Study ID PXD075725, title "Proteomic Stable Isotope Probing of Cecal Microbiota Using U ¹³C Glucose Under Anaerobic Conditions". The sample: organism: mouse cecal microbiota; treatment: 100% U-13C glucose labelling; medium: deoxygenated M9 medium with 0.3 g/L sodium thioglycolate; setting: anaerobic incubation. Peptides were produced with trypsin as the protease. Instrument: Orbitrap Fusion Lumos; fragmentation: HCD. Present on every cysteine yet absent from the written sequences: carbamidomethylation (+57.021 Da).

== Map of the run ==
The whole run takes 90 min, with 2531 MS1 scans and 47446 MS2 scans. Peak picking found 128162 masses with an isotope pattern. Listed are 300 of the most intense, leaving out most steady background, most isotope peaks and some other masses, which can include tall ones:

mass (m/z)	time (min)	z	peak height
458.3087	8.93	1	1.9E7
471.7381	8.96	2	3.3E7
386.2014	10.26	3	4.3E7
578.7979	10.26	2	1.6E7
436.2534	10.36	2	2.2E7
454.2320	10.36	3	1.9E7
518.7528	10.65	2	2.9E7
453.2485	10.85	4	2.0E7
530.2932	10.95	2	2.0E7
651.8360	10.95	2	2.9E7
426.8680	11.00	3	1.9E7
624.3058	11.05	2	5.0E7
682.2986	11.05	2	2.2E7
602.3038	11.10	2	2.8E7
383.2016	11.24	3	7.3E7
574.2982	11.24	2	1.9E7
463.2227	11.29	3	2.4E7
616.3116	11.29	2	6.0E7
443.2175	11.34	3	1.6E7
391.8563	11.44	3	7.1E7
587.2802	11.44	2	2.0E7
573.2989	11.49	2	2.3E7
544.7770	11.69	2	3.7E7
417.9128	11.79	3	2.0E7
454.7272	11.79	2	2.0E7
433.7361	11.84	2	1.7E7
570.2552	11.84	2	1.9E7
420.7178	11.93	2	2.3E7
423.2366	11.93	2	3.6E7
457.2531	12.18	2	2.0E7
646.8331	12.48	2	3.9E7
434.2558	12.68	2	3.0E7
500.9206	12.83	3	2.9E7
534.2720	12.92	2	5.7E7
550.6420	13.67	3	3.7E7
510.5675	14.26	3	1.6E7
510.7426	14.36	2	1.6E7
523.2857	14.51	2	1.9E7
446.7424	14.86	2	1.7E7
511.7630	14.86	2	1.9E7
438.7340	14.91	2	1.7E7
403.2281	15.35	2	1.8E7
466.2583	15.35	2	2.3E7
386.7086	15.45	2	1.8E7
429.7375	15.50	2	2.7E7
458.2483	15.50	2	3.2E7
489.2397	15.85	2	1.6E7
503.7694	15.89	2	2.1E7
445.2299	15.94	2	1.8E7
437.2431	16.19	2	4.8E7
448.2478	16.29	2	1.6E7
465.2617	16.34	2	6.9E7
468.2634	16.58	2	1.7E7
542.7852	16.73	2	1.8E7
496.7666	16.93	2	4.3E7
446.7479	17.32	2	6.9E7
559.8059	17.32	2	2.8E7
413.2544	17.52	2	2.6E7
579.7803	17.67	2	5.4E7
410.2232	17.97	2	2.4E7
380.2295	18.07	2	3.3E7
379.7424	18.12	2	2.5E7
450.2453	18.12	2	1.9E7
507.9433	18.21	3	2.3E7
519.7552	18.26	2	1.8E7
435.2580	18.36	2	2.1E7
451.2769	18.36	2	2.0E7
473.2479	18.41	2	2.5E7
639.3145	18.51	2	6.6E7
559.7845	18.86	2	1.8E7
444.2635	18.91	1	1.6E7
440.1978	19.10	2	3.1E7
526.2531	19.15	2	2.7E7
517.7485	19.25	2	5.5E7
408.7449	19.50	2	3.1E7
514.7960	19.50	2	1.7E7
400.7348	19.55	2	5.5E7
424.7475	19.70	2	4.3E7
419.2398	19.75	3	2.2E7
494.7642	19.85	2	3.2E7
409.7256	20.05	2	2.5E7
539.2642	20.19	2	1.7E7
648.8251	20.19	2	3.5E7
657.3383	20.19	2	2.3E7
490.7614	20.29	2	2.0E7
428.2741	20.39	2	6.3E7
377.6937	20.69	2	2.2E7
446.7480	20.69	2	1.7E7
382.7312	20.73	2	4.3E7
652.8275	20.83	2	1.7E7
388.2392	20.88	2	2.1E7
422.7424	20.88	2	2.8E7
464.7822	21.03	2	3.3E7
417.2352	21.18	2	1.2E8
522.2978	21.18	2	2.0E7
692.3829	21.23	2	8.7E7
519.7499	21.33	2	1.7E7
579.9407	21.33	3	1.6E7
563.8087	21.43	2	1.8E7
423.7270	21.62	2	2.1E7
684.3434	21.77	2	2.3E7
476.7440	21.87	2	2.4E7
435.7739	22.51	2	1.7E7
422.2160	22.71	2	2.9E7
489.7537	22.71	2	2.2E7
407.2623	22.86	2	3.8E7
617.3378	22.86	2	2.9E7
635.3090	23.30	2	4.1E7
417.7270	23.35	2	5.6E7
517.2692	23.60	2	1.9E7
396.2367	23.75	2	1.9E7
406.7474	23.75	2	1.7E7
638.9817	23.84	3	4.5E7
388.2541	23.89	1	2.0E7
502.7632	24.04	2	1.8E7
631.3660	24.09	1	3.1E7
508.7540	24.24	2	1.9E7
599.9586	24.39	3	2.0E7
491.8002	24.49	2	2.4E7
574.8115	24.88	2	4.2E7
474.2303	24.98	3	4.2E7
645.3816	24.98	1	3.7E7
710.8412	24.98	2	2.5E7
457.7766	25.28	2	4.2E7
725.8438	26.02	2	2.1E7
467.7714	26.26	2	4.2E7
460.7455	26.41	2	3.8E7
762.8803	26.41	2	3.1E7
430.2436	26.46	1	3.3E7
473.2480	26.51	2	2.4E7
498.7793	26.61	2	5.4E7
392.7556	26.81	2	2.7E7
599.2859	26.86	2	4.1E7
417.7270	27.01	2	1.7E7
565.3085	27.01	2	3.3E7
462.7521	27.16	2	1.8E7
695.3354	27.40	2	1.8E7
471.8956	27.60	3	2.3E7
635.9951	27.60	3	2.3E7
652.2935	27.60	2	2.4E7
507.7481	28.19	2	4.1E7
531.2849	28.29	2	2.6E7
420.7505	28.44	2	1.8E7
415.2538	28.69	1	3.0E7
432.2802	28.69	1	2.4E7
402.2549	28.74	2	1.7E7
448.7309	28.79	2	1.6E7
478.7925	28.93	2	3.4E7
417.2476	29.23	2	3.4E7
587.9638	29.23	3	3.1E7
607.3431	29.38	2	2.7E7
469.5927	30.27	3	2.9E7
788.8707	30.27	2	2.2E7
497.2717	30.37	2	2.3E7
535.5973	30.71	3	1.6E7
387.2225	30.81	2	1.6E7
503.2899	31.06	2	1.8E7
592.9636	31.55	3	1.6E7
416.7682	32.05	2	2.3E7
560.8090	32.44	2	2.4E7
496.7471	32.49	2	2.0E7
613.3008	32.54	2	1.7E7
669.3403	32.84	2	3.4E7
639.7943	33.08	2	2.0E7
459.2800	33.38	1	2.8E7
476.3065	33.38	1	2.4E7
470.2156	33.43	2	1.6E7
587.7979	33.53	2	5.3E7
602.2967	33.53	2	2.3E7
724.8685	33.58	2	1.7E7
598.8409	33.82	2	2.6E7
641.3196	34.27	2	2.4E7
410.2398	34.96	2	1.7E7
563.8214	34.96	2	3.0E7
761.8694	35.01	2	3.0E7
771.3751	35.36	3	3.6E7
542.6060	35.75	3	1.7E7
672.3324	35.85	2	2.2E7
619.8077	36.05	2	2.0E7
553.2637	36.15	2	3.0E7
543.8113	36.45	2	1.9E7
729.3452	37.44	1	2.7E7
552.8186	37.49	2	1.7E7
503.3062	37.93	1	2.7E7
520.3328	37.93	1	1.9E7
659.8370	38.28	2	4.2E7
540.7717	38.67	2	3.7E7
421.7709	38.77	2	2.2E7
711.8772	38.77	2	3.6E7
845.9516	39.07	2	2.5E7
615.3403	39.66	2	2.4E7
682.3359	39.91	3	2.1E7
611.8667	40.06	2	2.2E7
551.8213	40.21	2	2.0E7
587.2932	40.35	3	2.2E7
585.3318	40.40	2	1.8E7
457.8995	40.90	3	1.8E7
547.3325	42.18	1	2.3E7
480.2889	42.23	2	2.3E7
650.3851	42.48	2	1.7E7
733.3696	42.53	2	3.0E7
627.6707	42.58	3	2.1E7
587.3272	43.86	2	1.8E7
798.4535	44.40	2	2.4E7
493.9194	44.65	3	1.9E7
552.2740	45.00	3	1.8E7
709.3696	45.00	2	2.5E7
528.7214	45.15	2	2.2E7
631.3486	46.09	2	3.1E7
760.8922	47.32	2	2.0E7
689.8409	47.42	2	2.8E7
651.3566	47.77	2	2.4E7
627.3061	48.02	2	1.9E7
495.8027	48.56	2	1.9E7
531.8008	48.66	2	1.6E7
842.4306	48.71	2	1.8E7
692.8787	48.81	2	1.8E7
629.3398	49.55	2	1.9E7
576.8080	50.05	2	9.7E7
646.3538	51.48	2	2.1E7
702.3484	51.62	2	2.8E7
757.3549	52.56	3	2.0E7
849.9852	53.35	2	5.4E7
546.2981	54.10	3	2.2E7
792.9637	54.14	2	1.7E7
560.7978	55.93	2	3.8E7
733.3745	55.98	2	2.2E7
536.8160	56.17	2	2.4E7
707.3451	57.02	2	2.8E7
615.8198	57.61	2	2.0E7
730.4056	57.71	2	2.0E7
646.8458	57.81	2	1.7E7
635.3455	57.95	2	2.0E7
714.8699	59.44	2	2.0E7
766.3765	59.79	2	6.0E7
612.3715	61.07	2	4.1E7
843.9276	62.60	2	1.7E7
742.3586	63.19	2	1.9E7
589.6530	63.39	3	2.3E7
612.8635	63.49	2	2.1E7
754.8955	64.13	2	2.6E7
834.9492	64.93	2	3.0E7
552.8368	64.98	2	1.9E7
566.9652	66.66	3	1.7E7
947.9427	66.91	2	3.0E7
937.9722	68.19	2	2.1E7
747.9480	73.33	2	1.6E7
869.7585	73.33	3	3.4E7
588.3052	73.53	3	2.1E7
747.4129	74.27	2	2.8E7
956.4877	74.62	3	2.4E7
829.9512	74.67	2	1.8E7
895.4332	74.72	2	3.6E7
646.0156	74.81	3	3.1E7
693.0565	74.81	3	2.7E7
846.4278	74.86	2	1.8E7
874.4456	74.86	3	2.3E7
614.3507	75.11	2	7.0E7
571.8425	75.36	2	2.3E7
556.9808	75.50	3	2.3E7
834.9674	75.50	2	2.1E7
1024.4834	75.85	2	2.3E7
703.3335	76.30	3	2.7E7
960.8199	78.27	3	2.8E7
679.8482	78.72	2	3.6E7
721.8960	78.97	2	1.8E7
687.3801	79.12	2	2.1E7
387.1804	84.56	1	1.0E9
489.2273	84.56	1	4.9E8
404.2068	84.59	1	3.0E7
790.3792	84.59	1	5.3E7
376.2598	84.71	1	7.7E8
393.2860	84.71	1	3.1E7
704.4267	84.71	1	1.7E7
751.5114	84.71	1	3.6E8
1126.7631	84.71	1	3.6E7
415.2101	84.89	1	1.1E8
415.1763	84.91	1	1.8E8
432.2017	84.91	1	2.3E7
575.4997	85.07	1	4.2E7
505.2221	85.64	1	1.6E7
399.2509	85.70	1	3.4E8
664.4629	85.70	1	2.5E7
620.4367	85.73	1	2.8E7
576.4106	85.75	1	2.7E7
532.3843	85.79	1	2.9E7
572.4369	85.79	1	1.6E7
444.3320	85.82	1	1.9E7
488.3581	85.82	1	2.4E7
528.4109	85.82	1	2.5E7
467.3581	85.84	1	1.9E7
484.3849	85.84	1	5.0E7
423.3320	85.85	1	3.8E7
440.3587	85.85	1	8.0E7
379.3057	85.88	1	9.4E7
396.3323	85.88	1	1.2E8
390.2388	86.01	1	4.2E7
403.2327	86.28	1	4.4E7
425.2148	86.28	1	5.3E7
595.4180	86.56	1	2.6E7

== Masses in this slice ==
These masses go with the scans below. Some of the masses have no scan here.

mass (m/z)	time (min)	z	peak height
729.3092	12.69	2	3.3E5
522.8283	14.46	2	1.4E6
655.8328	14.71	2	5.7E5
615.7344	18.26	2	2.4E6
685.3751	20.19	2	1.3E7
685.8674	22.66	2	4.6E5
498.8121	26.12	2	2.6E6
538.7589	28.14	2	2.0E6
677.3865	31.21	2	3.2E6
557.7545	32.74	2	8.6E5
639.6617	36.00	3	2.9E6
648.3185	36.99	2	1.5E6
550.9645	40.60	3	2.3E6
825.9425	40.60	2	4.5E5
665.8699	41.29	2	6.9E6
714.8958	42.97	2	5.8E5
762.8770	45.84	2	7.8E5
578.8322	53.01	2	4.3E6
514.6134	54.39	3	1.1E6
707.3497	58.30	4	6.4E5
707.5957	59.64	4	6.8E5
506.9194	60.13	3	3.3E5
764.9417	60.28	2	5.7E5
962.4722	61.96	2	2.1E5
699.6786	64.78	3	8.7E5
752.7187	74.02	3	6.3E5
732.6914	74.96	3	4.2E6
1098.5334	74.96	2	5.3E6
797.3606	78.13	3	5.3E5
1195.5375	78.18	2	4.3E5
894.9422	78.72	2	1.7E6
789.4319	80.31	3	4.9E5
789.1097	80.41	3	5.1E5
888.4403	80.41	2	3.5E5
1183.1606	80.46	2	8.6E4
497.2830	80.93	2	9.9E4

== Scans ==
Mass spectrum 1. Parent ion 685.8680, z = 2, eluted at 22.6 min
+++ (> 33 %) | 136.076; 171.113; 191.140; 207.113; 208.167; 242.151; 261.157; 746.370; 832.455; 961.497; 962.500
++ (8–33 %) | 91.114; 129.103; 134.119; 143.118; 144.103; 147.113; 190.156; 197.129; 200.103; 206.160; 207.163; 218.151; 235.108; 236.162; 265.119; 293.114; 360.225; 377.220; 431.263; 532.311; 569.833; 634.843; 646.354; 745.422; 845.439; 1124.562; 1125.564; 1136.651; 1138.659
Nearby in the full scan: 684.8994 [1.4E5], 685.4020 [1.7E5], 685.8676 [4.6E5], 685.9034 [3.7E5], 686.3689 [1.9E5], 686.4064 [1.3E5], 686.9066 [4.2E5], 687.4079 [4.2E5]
Annotation: y1-H2O = 129.103, y1 = 147.113, b3 = 200.103, y2 = 218.151, y8 = 746.370, y9 = 845.439
Suggested sequence: AGAVNIVPN(+0.98)STGAAK [moderate]

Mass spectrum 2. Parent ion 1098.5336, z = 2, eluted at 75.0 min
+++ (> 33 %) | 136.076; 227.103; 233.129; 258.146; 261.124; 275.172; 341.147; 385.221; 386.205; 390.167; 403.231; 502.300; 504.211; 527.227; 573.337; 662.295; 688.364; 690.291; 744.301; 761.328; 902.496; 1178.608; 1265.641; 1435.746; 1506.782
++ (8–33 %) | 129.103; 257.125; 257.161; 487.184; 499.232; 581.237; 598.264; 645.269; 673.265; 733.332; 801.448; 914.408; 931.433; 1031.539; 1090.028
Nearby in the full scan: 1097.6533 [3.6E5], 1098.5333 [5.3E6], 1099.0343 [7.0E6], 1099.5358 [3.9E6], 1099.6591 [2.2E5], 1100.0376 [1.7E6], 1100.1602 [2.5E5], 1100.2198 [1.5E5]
Annotation: y1-H2O = 129.103, immonium Y = 136.076, int. PE = 227.103, a2 = 233.129, int. QQ = 257.125, y2-H2O = 257.161, y2-NH3 = 258.146, b2 = 261.124, y2 = 275.172, int. PEN = 341.147, y3-H2O = 385.221, y3-NH3 = 386.205, b3 = 390.167, y3 = 403.231, b4-NH3 = 487.184, y4 = 502.300, b4 = 504.211, int. PENW = 527.227, y5 = 573.337, int. PENWA = 598.264, a5 = 662.295, b5-NH3 = 673.265, y6 = 688.364, b5 = 690.291, a6 = 733.332, b6-NH3 = 744.301, b6 = 761.328, y7 = 801.448, y8 = 902.496, b8-NH3 = 914.408, b8 = 931.433, y9 = 1031.539, precursor-NH3^2 = 1090.028, y10 = 1178.608, y11 = 1265.641, y13 = 1435.746, y14 = 1506.782
Suggested sequence: YPENWAGLSFETLDAVQQK [very high]

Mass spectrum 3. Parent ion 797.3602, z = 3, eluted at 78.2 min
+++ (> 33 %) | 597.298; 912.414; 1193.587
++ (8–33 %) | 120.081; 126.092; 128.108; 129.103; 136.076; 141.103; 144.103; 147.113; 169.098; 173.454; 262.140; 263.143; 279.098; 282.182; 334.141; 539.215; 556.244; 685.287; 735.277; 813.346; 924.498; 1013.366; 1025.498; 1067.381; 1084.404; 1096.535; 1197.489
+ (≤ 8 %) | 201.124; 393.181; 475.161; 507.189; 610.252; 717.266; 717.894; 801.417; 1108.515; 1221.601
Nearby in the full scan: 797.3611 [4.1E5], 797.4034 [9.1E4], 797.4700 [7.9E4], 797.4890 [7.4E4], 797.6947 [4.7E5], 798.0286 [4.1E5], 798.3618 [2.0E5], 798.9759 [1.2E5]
Annotation: y1-H2O = 129.103, immonium Y = 136.076, int. PA-CO = 141.103, y1 = 147.113, int. PA = 169.098, y2 = 262.140, int. YD = 279.098, int. ALP = 282.182, y5-H2O^2 = 334.141, y3 = 393.181, b4 = 475.161, y4-NH3 = 539.215, y4 = 556.244, y10^2 = 597.298, int. PYYDA = 610.252, y5 = 685.287, b6-H2O = 717.266, b6 = 735.277, y6 = 813.346, y7 = 912.414, b8 = 1013.366, y8 = 1025.498, b9-NH3 = 1067.381, b9 = 1084.404, y9 = 1096.535, y10 = 1193.587, b10 = 1197.489
Suggested sequence: EACNPYYDALPAIVQEYMDK [very high]

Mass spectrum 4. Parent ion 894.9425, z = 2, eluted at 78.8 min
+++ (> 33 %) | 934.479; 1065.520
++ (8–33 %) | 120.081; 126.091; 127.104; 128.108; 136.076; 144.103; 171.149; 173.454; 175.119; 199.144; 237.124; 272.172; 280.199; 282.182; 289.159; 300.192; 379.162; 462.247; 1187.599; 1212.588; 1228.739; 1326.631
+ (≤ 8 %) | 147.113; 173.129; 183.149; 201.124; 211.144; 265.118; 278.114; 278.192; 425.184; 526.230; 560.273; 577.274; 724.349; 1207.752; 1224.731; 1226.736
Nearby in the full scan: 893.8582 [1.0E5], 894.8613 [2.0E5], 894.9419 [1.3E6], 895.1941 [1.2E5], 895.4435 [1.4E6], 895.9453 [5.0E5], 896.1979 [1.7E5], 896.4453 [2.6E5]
Annotation: immonium F = 120.081, immonium Y = 136.076, a2 = 171.149, int. VT-CO = 173.129, y1 = 175.119, int. PI-CO = 183.149, b2 = 199.144, int. VT = 201.124, int. PI = 211.144, int. TY-CO = 237.124, int. TY = 265.118, int. YN = 278.114, b3-H2O = 282.182, b3 = 300.192, int. TYN = 379.162, int. YNF = 425.184, y3 = 462.247, int. TYNF = 526.230, b5-NH3 = 560.273, y4 = 577.274, y7 = 934.479, y8 = 1065.520, y10 = 1326.631
Suggested sequence: VVTYNFMPIFDWTR [very high]

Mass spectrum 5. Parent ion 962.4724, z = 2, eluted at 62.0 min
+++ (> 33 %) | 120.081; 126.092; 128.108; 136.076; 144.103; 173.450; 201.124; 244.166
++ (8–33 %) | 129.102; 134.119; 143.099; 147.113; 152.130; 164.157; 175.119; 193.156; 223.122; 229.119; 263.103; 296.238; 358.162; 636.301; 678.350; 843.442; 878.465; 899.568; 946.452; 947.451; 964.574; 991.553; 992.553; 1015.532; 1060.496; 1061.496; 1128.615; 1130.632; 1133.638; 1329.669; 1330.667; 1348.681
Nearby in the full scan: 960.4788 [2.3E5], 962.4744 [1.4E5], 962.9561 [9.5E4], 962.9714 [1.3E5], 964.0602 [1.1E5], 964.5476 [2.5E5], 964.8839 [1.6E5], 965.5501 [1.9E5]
Annotation: immonium F = 120.081, y1-H2O = 129.102, y1 = 147.113, y2 = 244.166, b2 = 263.103, int. DIE = 358.162, y6 = 678.350, y8 = 878.465, y9 = 991.553, y9+i = 992.553, y13-H2O = 1330.667, y13 = 1348.681
Suggested sequence: FDIEAGDNALTVTTTMPK [high]

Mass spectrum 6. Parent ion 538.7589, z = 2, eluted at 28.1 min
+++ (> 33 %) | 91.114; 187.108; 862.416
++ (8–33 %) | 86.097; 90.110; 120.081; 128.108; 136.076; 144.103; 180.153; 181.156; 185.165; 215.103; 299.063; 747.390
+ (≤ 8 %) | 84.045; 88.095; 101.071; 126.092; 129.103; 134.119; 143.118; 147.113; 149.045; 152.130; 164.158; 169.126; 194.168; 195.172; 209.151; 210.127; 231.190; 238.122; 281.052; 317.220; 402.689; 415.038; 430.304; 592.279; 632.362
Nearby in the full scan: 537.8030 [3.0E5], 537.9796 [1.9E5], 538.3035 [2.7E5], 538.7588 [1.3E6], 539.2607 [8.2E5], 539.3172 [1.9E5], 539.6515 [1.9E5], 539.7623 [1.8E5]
Annotation: immonium L/I = 86.097, y1-H2O = 129.103, y1 = 147.113, a2 = 187.108, b2 = 215.103, y3 = 317.220, y4 = 430.304, y6 = 632.362, y7 = 747.390, y8 = 862.416
Suggested sequence: DVDDSDLGLK [very high]

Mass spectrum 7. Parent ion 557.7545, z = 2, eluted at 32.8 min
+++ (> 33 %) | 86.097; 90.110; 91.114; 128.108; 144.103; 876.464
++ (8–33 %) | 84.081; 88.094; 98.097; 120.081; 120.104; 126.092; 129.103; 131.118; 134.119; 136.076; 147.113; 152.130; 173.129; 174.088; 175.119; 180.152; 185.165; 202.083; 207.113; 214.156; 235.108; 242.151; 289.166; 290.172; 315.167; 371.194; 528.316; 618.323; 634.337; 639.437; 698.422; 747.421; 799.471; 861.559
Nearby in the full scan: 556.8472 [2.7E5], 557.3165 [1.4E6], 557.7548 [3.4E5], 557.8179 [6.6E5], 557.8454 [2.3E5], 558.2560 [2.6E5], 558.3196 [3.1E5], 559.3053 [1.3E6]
Annotation: immonium L/I = 86.097, immonium Y = 136.076, y1 = 175.119, a2 = 207.113, b2 = 235.108, y3 = 289.166, y6 = 618.323
Suggested sequence: YAMMTLDGGR [low]
Likely co-fragmented peptide: NSLTGLPIGGGK, 2+, precursor 557.32. Ions: y1 = 147.113, b2 = 202.083, b3 = 315.167, y6 = 528.316, y8 = 698.422, y9 = 799.471

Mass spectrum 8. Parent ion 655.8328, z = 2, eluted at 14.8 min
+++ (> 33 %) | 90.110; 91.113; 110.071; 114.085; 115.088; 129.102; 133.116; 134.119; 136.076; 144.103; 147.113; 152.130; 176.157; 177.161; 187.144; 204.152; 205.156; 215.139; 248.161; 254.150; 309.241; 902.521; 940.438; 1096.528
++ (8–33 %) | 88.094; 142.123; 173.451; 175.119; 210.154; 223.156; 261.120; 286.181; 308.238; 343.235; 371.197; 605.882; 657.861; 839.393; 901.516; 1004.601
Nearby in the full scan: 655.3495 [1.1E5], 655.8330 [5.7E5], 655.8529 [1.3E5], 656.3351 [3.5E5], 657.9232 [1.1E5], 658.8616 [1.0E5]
Annotation: y1-H2O = 129.102, immonium Y = 136.076, y1 = 147.113, a2 = 187.144, b2 = 215.139, y2 = 248.161, b3-H2O = 254.150, y7 = 839.393, y8 = 940.438, y10 = 1096.528
Suggested sequence: ITGVTNNYEATK [high]

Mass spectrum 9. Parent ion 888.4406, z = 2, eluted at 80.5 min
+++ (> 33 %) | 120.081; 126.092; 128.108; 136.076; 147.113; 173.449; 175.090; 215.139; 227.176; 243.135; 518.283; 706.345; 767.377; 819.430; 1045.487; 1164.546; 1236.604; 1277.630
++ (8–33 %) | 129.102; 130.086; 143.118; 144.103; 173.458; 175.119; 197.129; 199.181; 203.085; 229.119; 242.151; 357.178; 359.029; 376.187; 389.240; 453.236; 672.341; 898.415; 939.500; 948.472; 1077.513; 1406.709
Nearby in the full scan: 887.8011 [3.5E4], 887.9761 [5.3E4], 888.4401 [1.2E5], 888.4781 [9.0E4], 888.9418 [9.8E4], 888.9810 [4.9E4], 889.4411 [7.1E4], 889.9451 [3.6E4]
Annotation: immonium F = 120.081, y1-H2O = 129.102, y1-NH3 = 130.086, y1 = 147.113, a2 = 215.139, b2 = 243.135, int. IDF = 376.187, b4-H2O = 453.236, y7 = 767.377, y8 = 898.415, y9 = 1045.487
Suggested sequence: EIIDFLFMPSFSMAK [high]

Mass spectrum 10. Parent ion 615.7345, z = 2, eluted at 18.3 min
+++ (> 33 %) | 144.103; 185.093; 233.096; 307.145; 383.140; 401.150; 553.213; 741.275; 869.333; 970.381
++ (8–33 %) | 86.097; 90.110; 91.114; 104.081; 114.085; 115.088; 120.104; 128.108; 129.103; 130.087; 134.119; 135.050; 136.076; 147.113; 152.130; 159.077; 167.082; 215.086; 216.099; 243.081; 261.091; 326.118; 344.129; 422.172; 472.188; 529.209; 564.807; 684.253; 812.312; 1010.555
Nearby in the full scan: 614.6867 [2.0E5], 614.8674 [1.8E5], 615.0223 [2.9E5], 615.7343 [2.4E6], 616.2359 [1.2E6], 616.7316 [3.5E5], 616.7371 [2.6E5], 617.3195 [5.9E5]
Annotation: y1-H2O = 129.103, y1-NH3 = 130.087, y1 = 147.113, int. TG = 159.077, a2 = 233.096, b2-H2O = 243.081, b2 = 261.091, y2 = 307.145, b3-H2O = 344.129, b4-H2O = 401.150, y3 = 422.172, b5-H2O = 472.188, b6-H2O = 529.209, y4 = 553.213, y5 = 684.253, y6 = 741.275, y7 = 812.312, y8 = 869.333, y9 = 970.381
Suggested sequence: EMTGAGMMDCK [very high]

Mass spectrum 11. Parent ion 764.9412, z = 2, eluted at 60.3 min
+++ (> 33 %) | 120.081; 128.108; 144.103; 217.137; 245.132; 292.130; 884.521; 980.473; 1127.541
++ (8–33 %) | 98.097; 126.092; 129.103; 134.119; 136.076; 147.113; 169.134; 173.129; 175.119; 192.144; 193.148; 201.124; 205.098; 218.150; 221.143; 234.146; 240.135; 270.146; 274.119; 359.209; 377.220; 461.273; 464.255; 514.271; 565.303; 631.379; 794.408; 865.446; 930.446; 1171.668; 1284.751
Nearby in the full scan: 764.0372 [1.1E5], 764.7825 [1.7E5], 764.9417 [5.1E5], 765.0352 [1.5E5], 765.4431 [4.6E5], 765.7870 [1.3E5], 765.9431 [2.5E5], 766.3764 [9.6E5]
Annotation: y1-H2O = 129.103, y1 = 147.113, a2 = 217.137, b2 = 245.132, y4 = 461.273, b5-H2O = 514.271, y6 = 631.379, y9 = 884.521, y12 = 1171.668, y13 = 1284.751
Suggested sequence: IMLSSLPGVAVSQVK [high]

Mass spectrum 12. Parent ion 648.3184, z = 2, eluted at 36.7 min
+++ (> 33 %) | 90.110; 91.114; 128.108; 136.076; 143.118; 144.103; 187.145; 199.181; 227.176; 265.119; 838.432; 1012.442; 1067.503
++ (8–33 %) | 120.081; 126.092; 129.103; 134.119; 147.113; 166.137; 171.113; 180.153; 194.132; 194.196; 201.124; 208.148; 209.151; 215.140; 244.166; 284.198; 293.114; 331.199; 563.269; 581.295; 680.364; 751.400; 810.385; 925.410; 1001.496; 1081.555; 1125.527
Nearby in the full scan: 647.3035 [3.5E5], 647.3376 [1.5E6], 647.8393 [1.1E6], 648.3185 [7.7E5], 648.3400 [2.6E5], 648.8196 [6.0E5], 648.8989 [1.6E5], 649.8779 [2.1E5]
Annotation: immonium F = 120.081, y1-H2O = 129.103, a2 = 143.118, y1 = 147.113, b2 = 171.113, y2 = 244.166, b3 = 284.198, y3 = 331.199, y10^2 = 563.269, y7 = 810.385, y8 = 925.410, y9 = 1012.442, y10 = 1125.527
Suggested sequence: GIISDCAFTSPK [very high]

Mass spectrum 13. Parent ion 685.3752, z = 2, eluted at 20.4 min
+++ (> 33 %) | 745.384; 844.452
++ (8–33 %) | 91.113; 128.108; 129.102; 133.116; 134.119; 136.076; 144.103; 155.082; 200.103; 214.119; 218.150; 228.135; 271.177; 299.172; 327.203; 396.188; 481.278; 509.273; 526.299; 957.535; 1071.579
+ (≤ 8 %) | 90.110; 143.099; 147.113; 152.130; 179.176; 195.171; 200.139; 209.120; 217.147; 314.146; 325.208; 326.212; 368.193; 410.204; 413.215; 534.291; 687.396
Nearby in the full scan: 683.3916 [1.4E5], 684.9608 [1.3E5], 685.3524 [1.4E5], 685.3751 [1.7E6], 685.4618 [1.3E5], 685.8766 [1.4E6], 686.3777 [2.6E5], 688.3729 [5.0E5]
Annotation: y1-H2O = 129.102, y1 = 147.113, b3 = 200.103, y2-H2O = 200.139, int. VN = 214.119, y2 = 218.150, int. NI = 228.135, y3-H2O = 271.177, b4 = 299.172, int. VNI = 327.203, b5-NH3 = 396.188, b5 = 413.215, b6-NH3 = 509.273, b6 = 526.299, y6 = 534.291, y8 = 745.384, y9 = 844.452, y10 = 957.535, y11 = 1071.579
Suggested sequence: AGAVNIVPNSTGAAK [very high]

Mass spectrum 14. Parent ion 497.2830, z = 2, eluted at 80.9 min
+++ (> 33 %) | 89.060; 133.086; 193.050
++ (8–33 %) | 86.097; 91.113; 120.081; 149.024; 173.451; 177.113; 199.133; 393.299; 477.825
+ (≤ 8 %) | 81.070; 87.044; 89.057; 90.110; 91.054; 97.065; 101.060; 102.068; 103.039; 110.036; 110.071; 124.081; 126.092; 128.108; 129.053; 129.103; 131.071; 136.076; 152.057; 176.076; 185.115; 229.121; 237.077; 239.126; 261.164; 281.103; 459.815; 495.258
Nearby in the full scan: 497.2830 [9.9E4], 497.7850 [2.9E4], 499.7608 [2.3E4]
Annotation: none made
Suggested sequence: not identified

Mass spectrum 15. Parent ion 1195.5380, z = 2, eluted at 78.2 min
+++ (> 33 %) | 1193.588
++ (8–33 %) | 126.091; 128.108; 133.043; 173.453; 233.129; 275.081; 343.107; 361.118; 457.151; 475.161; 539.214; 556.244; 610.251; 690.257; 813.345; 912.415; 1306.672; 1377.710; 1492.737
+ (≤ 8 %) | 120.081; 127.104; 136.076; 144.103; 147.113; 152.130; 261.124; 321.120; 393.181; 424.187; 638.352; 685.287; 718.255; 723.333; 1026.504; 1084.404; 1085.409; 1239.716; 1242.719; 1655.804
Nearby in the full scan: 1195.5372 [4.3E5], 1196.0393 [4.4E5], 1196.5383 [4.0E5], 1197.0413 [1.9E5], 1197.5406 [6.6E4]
Same neutral mass as scan 3, in a different charge state and at about the same time. Shared peaks include scan 3's b9, y1, y3, y4, y5, y6, y7 and y10.
Annotation: immonium C(cam) = 133.043, immonium Y = 136.076, y1 = 147.113, int. PY-CO = 233.129, int. PY = 261.124, int. CN = 275.081, b3-H2O = 343.107, b3 = 361.118, y3 = 393.181, int. PYY = 424.187, b4-H2O = 457.151, b4 = 475.161, y4-NH3 = 539.214, y4 = 556.244, int. PYYDA = 610.251, int. PAIVQE = 638.352, y5 = 685.287, b6-NH3 = 718.255, int. PYYDAL = 723.333, y6 = 813.345, y7 = 912.415, b9 = 1084.404, b9+i = 1085.409, y10 = 1193.588, y11 = 1306.672, y12 = 1377.710, y13 = 1492.737, y14 = 1655.804
Suggested sequence: EACNPYYDALPAIVQEYMDK [very high]

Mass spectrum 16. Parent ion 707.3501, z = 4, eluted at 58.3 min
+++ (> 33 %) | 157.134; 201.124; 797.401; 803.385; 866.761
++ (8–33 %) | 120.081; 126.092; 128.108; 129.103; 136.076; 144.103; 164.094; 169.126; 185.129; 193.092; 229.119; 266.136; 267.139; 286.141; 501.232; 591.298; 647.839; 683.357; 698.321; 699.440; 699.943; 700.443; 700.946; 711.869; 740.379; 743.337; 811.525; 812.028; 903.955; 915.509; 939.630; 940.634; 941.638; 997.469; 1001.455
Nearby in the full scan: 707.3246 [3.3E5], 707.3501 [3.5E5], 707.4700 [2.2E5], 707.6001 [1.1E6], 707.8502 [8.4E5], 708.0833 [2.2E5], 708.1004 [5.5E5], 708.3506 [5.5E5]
Annotation: immonium F = 120.081, int. AI-CO = 157.134, int. AI = 185.129, a2 = 201.124, b2 = 229.119, b3 = 286.141, y12^2 = 591.298, y13^2 = 647.839, y14^2 = 683.357, y15^2 = 711.869, y16^2 = 740.379, y17^2 = 797.401, y8 = 803.385, y26^3 = 866.761, y19^2 = 903.955, y10 = 997.469
Suggested sequence: DLGFNMDKVNVNGGAIALGHPVGASGCR [high]

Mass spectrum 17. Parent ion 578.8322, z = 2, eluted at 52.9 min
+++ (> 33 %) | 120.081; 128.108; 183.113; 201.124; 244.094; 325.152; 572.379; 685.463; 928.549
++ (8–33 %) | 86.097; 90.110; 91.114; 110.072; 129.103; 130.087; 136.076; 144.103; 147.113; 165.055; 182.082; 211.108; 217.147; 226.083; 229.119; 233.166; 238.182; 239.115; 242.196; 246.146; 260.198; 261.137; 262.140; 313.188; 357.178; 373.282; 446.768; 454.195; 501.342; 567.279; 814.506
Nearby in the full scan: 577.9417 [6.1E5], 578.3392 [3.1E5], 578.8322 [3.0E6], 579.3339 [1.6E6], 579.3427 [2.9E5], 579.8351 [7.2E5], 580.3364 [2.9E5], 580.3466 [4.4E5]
Annotation: immonium L/I = 86.097, y1-H2O = 129.103, y1-NH3 = 130.087, y1 = 147.113, a2 = 201.124, b2-H2O = 211.108, int. NE-H2O = 226.083, b2 = 229.119, int. NE = 244.094, y2 = 260.198, int. LAQ = 313.188, b3-H2O = 325.152, int. NEL = 357.178, y3 = 373.282, b4-H2O = 454.195, y4 = 501.342, b5-H2O = 567.279, y5 = 572.379, y6 = 685.463, y7 = 814.506, y8 = 928.549
Suggested sequence: EVNELAQILK [very high]

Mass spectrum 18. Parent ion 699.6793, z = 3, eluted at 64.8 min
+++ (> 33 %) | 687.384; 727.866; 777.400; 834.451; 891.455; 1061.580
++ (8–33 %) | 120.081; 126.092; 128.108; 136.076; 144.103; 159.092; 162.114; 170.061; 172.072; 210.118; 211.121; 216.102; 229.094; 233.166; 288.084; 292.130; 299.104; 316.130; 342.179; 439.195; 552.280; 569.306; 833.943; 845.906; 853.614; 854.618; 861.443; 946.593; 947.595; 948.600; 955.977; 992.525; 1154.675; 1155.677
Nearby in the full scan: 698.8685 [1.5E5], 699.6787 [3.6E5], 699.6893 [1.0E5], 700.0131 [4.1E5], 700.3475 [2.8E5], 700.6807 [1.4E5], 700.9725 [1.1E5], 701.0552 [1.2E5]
Annotation: none made
Suggested sequence: none found

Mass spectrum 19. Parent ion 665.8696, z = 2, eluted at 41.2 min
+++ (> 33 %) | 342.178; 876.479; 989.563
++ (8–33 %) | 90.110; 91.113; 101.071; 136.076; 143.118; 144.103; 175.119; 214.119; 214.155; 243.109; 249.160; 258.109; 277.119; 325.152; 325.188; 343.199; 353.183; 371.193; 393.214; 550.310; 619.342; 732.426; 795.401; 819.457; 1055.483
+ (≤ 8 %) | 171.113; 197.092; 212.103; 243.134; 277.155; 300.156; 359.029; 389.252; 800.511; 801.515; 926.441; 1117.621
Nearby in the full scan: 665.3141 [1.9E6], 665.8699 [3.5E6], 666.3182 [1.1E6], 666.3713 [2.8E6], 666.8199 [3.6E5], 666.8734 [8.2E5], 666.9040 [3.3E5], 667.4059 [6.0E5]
Annotation: immonium Q = 101.071, int. IG-CO = 143.118, int. IG = 171.113, y1 = 175.119, b2-NH3 = 197.092, b2 = 214.119, int. NQ = 243.109, b3-NH3 = 325.152, b3 = 342.178, y3 = 389.252, y10-H2O^2 = 550.310, y5 = 619.342, y6 = 732.426, y7 = 819.457, y8 = 876.479, y9 = 989.563, y10 = 1117.621
Suggested sequence: VNQIGSLTETLR [very high]

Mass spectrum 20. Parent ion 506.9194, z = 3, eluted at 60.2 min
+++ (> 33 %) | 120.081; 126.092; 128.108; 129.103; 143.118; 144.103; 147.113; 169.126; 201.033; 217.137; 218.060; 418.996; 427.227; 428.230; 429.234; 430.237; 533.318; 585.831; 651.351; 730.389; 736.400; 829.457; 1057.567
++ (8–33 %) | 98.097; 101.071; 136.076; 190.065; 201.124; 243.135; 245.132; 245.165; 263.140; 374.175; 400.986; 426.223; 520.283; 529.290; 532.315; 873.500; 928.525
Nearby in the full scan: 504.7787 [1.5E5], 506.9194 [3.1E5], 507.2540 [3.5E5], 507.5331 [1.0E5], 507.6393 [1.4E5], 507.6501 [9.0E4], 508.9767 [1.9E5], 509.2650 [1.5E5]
Annotation: immonium F = 120.081, y1-H2O = 129.103, y1 = 147.113, a2 = 190.065, y2-NH3 = 201.124, b2 = 218.060, int. MLE = 374.175, y9-H2O^2 = 520.283, y9^2 = 529.290, y10^2 = 585.831, y11^2 = 651.351, y6 = 730.389, y7 = 829.457, y8 = 928.525, y9 = 1057.567
Suggested sequence: GCMLEVVHLDFAK [very high]

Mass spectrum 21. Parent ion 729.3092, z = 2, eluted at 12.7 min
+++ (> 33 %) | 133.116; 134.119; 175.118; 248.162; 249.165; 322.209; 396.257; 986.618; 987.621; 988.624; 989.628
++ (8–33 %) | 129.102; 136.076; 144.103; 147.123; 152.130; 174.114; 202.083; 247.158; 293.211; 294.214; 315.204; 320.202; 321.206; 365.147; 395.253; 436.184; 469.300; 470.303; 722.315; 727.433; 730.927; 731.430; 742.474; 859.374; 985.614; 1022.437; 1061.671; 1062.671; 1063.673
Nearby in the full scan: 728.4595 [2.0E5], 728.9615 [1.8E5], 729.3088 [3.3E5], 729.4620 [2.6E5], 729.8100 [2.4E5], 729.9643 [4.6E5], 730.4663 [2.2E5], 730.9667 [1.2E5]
Annotation: immonium Y = 136.076, y1 = 175.118, b2 = 202.083, b3 = 365.147, b4 = 436.184, y6 = 722.315, y7 = 859.374, y8 = 1022.437
Suggested sequence: SNYAYHTEAMDR [very high]

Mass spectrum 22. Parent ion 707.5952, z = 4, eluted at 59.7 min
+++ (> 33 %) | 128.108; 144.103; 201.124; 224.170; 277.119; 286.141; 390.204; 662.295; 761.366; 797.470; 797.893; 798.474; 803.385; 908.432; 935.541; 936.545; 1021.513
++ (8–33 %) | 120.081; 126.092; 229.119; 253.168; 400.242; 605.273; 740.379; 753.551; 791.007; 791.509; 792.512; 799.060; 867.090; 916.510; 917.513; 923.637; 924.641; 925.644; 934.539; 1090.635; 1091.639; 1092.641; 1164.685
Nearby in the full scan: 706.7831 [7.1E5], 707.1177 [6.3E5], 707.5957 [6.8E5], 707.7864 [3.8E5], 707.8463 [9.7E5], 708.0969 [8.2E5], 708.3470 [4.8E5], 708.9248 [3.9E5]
Compared with scan 16, the neutral mass is about 0.98 Da heavier. The peaks in common include scan 16's b2, b3, y8 and y16^2. Moved by the same mass, divided by the ion's charge: scan 16's y17^2 to 797.893, y26^3 to 867.090.
Annotation: immonium F = 120.081, a2 = 201.124, b2 = 229.119, b3 = 286.141, y16^2 = 740.379, y17^2 = 797.893, y24^3 = 799.060, y8 = 803.385, y26^3 = 867.090
Suggested sequence: DLGFNMDKVNVN(+0.98)GGAIALGHPVGASGCR [low]

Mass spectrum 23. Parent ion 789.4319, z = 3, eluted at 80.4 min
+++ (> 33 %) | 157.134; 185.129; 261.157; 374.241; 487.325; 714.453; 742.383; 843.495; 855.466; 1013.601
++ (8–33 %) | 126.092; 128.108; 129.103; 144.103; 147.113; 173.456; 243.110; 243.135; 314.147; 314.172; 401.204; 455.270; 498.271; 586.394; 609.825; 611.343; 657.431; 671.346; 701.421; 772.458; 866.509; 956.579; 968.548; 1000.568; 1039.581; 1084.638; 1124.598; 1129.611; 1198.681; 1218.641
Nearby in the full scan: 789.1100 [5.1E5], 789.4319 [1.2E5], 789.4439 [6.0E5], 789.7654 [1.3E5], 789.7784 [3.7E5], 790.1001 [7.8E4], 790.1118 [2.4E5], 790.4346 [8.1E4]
Annotation: y1-H2O = 129.103, y1 = 147.113, a2 = 157.134, b2 = 185.129, y2 = 261.157, b3 = 314.172, y3 = 374.241, b4 = 401.204, y4 = 487.325, y5 = 586.394, b6 = 611.343
Suggested sequence: ALESPLFHIAAN(+0.98)AGLEGSVIINK via the M+1 peak [high]

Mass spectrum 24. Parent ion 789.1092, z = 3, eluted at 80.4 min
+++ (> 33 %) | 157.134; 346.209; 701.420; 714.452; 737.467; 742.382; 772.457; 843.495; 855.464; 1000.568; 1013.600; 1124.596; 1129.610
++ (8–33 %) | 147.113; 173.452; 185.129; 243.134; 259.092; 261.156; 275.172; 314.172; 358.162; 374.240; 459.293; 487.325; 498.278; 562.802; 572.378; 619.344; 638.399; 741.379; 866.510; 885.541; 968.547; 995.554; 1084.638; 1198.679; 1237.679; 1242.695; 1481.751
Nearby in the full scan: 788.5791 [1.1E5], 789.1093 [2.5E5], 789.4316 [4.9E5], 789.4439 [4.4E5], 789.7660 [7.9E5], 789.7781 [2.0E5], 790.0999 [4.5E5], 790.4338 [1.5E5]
Annotation: y1 = 147.113, a2 = 157.134, b2 = 185.129, y2 = 261.156, b3 = 314.172, y3 = 374.240, y4 = 487.325
Suggested sequence: ALESPLFHIAANAGLEGSVIINK via the M+1 peak [low]

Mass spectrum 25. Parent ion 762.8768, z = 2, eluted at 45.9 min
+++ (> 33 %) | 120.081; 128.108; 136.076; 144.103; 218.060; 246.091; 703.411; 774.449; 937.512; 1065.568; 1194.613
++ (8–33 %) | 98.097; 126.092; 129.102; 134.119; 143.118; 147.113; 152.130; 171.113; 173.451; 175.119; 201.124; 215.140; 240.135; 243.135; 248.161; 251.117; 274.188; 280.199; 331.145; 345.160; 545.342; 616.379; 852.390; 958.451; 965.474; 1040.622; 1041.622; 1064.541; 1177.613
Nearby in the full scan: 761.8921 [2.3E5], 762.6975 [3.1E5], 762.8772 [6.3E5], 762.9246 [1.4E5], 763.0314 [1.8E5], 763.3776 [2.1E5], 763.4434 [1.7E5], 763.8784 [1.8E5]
Annotation: immonium Y = 136.076, int. GI-CO = 143.118, int. GI = 171.113, y1 = 175.119, int. LE-CO = 215.140, b2 = 218.060, int. LE = 243.135, y2 = 274.188, b3 = 331.145, y5 = 545.342, y6 = 616.379, y7 = 703.411, y8 = 774.449, y9 = 937.512, y10 = 1065.568, y11 = 1194.613
Suggested sequence: GCLEQYASATGIVR [very high]
Likely co-fragmented peptide: MNVLVINCGSSSLK, 2+, precursor 761.39. Ions: y1 = 147.113, b2 = 246.091, b3 = 345.160, y8 = 852.390, y9 = 965.474, y10 = 1064.541

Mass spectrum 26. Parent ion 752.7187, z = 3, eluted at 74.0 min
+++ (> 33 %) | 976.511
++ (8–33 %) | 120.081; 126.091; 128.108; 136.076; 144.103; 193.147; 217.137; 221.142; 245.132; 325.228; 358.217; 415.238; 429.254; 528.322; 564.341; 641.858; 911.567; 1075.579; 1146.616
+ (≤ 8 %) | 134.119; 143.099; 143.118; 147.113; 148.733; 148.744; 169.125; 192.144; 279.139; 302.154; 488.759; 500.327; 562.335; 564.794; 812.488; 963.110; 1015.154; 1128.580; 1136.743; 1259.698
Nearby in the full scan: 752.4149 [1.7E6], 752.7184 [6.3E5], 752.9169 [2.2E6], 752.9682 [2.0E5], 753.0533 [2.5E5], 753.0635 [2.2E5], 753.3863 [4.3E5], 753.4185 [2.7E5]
Annotation: none made
Suggested sequence: no reliable match

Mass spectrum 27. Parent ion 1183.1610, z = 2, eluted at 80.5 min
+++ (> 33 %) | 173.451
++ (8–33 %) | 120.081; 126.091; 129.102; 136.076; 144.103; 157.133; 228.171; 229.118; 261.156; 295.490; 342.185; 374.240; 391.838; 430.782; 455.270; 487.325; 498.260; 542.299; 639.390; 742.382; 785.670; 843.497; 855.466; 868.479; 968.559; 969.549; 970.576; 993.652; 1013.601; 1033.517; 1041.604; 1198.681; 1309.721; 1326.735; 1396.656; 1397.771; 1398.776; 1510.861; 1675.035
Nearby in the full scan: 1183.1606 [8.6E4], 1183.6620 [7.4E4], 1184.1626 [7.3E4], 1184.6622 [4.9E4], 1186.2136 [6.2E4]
Annotation: immonium F = 120.081, y1-H2O = 129.102, a2 = 157.133, y2 = 261.156, y3 = 374.240, y4 = 487.325, b5 = 498.260, y11-NH3^2 = 542.299, y17-H2O^2 = 868.479
Suggested sequence: ALESPLFHIAANAGLEGSVIINK via the M+1 peak [low]

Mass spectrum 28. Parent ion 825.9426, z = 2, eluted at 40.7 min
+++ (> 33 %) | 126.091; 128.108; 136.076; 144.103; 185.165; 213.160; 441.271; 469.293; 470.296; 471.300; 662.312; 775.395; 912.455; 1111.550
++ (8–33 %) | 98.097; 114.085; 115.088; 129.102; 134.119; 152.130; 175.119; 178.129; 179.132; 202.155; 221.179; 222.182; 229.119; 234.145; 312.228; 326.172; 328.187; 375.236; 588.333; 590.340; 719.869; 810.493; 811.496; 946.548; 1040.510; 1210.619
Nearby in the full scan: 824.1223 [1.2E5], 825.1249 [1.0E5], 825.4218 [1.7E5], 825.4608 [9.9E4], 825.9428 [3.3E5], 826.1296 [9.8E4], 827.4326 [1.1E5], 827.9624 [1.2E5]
Annotation: y1 = 175.119, a2 = 185.165, b2 = 213.160, b3 = 312.228, int. VVE = 328.187, y3 = 375.236, b4 = 441.271, y6 = 662.312, y13^2 = 719.869, y7 = 775.395, y8 = 912.455, y9 = 1040.510, y10 = 1111.550, y11 = 1210.619
Suggested sequence: LVVEVAQHLGDDTVR [very high]

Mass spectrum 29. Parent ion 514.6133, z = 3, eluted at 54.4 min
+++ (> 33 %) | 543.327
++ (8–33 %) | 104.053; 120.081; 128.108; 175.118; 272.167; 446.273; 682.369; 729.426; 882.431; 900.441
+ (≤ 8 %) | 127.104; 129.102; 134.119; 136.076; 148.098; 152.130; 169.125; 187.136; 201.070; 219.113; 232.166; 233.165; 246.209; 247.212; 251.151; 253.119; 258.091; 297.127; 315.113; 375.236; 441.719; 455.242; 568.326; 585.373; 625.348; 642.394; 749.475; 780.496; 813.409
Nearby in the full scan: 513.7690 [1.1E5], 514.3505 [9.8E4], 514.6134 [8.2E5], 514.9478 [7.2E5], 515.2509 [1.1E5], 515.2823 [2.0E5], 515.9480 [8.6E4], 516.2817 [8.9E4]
Annotation: immonium M = 104.053, immonium F = 120.081, y1 = 175.118, b2 = 251.151, y5^2 = 272.167, y3 = 375.236, b9-H2O^2 = 441.719, y4 = 446.273, b4 = 455.242, y5 = 543.327, b5 = 568.326, b6 = 625.348, y6 = 642.394, b7 = 682.369, y7 = 729.426, b8 = 813.409, b9-H2O = 882.431, b9 = 900.441
Suggested sequence: HLGFLGGMSVPAVTR [very high]

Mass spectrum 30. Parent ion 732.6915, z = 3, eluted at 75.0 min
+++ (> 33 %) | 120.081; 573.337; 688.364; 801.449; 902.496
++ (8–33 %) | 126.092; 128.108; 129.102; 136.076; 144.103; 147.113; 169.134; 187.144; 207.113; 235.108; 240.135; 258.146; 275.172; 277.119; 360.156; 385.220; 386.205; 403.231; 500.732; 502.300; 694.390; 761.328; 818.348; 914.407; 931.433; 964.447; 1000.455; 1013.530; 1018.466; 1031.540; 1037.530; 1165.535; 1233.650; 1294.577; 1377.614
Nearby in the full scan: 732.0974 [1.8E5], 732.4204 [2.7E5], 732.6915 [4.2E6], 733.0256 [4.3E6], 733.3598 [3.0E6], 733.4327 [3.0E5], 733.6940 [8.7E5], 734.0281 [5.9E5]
Same neutral mass as scan 2, at another charge and at about the same time. Recurring here: scan 2's y2, y3, y4, y5, y6, y7, y8 and y9.
Annotation: immonium F = 120.081, y1-H2O = 129.102, immonium Y = 136.076, y1 = 147.113, int. SF-CO = 207.113, int. SF = 235.108, y2-NH3 = 258.146, y2 = 275.172, int. FE = 277.119, y3-H2O = 385.220, y3-NH3 = 386.205, y3 = 403.231, y4 = 502.300, y5 = 573.337, y6 = 688.364, b6 = 761.328, y7 = 801.449, b7 = 818.348, y8 = 902.496, b8-NH3 = 914.407, b8 = 931.433, b9-H2O = 1000.455, y9-H2O = 1013.530, b9 = 1018.466, y9 = 1031.540, b10 = 1165.535, b11 = 1294.577, b12-H2O = 1377.614
Suggested sequence: YPENWAGLSFETLDAVQQK [very high]

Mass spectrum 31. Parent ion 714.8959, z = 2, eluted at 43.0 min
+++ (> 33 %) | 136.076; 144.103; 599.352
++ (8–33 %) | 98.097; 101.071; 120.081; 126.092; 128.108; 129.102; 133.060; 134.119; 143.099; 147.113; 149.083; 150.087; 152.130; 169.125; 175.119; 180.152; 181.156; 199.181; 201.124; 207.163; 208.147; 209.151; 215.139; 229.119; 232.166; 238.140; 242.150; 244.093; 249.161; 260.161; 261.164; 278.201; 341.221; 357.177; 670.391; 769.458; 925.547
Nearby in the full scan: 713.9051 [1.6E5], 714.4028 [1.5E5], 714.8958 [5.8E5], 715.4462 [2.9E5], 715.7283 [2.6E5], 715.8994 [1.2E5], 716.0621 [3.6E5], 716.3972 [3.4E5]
Annotation: immonium Q = 101.071, immonium F = 120.081, y1-H2O = 129.102, y1 = 147.113, a2 = 201.124, b2 = 229.119, b3 = 357.177, y5 = 599.352, y6 = 670.391, y7 = 769.458, y9 = 925.547
Suggested sequence: IDQFGVVAPNIQK [very high]

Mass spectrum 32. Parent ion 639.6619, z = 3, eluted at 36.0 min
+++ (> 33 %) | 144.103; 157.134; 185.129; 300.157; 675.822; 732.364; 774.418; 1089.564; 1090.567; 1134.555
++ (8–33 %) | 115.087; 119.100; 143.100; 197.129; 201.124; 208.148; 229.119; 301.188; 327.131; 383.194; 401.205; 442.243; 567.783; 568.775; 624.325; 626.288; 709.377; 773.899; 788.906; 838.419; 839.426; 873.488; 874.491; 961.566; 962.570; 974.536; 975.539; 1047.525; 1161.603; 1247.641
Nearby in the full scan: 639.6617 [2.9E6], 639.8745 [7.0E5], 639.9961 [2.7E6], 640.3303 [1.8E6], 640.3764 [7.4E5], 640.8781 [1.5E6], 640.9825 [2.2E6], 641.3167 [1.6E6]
Annotation: none made
Suggested sequence: unassigned

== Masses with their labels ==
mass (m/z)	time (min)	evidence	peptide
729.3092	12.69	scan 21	SNYAYHTEAMDR
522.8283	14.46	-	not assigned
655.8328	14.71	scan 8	ITGVTNNYEATK
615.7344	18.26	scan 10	EMTGAGMMDCK
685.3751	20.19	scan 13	AGAVNIVPNSTGAAK
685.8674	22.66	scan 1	AGAVNIVPN(+0.98)STGAAK (uncertain)
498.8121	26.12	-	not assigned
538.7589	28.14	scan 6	DVDDSDLGLK
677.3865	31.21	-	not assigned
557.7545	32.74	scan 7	YAMMTLDGGR (uncertain)
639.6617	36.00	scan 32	not assigned
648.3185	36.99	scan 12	GIISDCAFTSPK
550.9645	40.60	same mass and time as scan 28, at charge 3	LVVEVAQHLGDDTVR
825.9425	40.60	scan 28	LVVEVAQHLGDDTVR
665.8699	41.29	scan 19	VNQIGSLTETLR
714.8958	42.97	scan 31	IDQFGVVAPNIQK
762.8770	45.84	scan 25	GCLEQYASATGIVR
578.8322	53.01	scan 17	EVNELAQILK
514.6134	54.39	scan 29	HLGFLGGMSVPAVTR
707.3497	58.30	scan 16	DLGFNMDKVNVNGGAIALGHPVGASGCR
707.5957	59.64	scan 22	DLGFNMDKVNVN(+0.98)GGAIALGHPVGASGCR (uncertain)
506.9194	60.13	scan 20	GCMLEVVHLDFAK
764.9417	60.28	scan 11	IMLSSLPGVAVSQVK
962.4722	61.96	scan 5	FDIEAGDNALTVTTTMPK
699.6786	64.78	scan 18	not assigned
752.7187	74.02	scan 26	not assigned
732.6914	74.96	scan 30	YPENWAGLSFETLDAVQQK
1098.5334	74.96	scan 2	YPENWAGLSFETLDAVQQK
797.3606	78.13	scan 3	EACNPYYDALPAIVQEYMDK
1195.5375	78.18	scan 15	EACNPYYDALPAIVQEYMDK
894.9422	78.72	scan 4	VVTYNFMPIFDWTR
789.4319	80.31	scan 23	ALESPLFHIAAN(+0.98)AGLEGSVIINK via the M+1 peak
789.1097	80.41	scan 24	ALESPLFHIAANAGLEGSVIINK via the M+1 peak (uncertain)
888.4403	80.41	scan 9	EIIDFLFMPSFSMAK
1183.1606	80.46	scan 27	ALESPLFHIAANAGLEGSVIINK via the M+1 peak (uncertain)
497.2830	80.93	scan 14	not assigned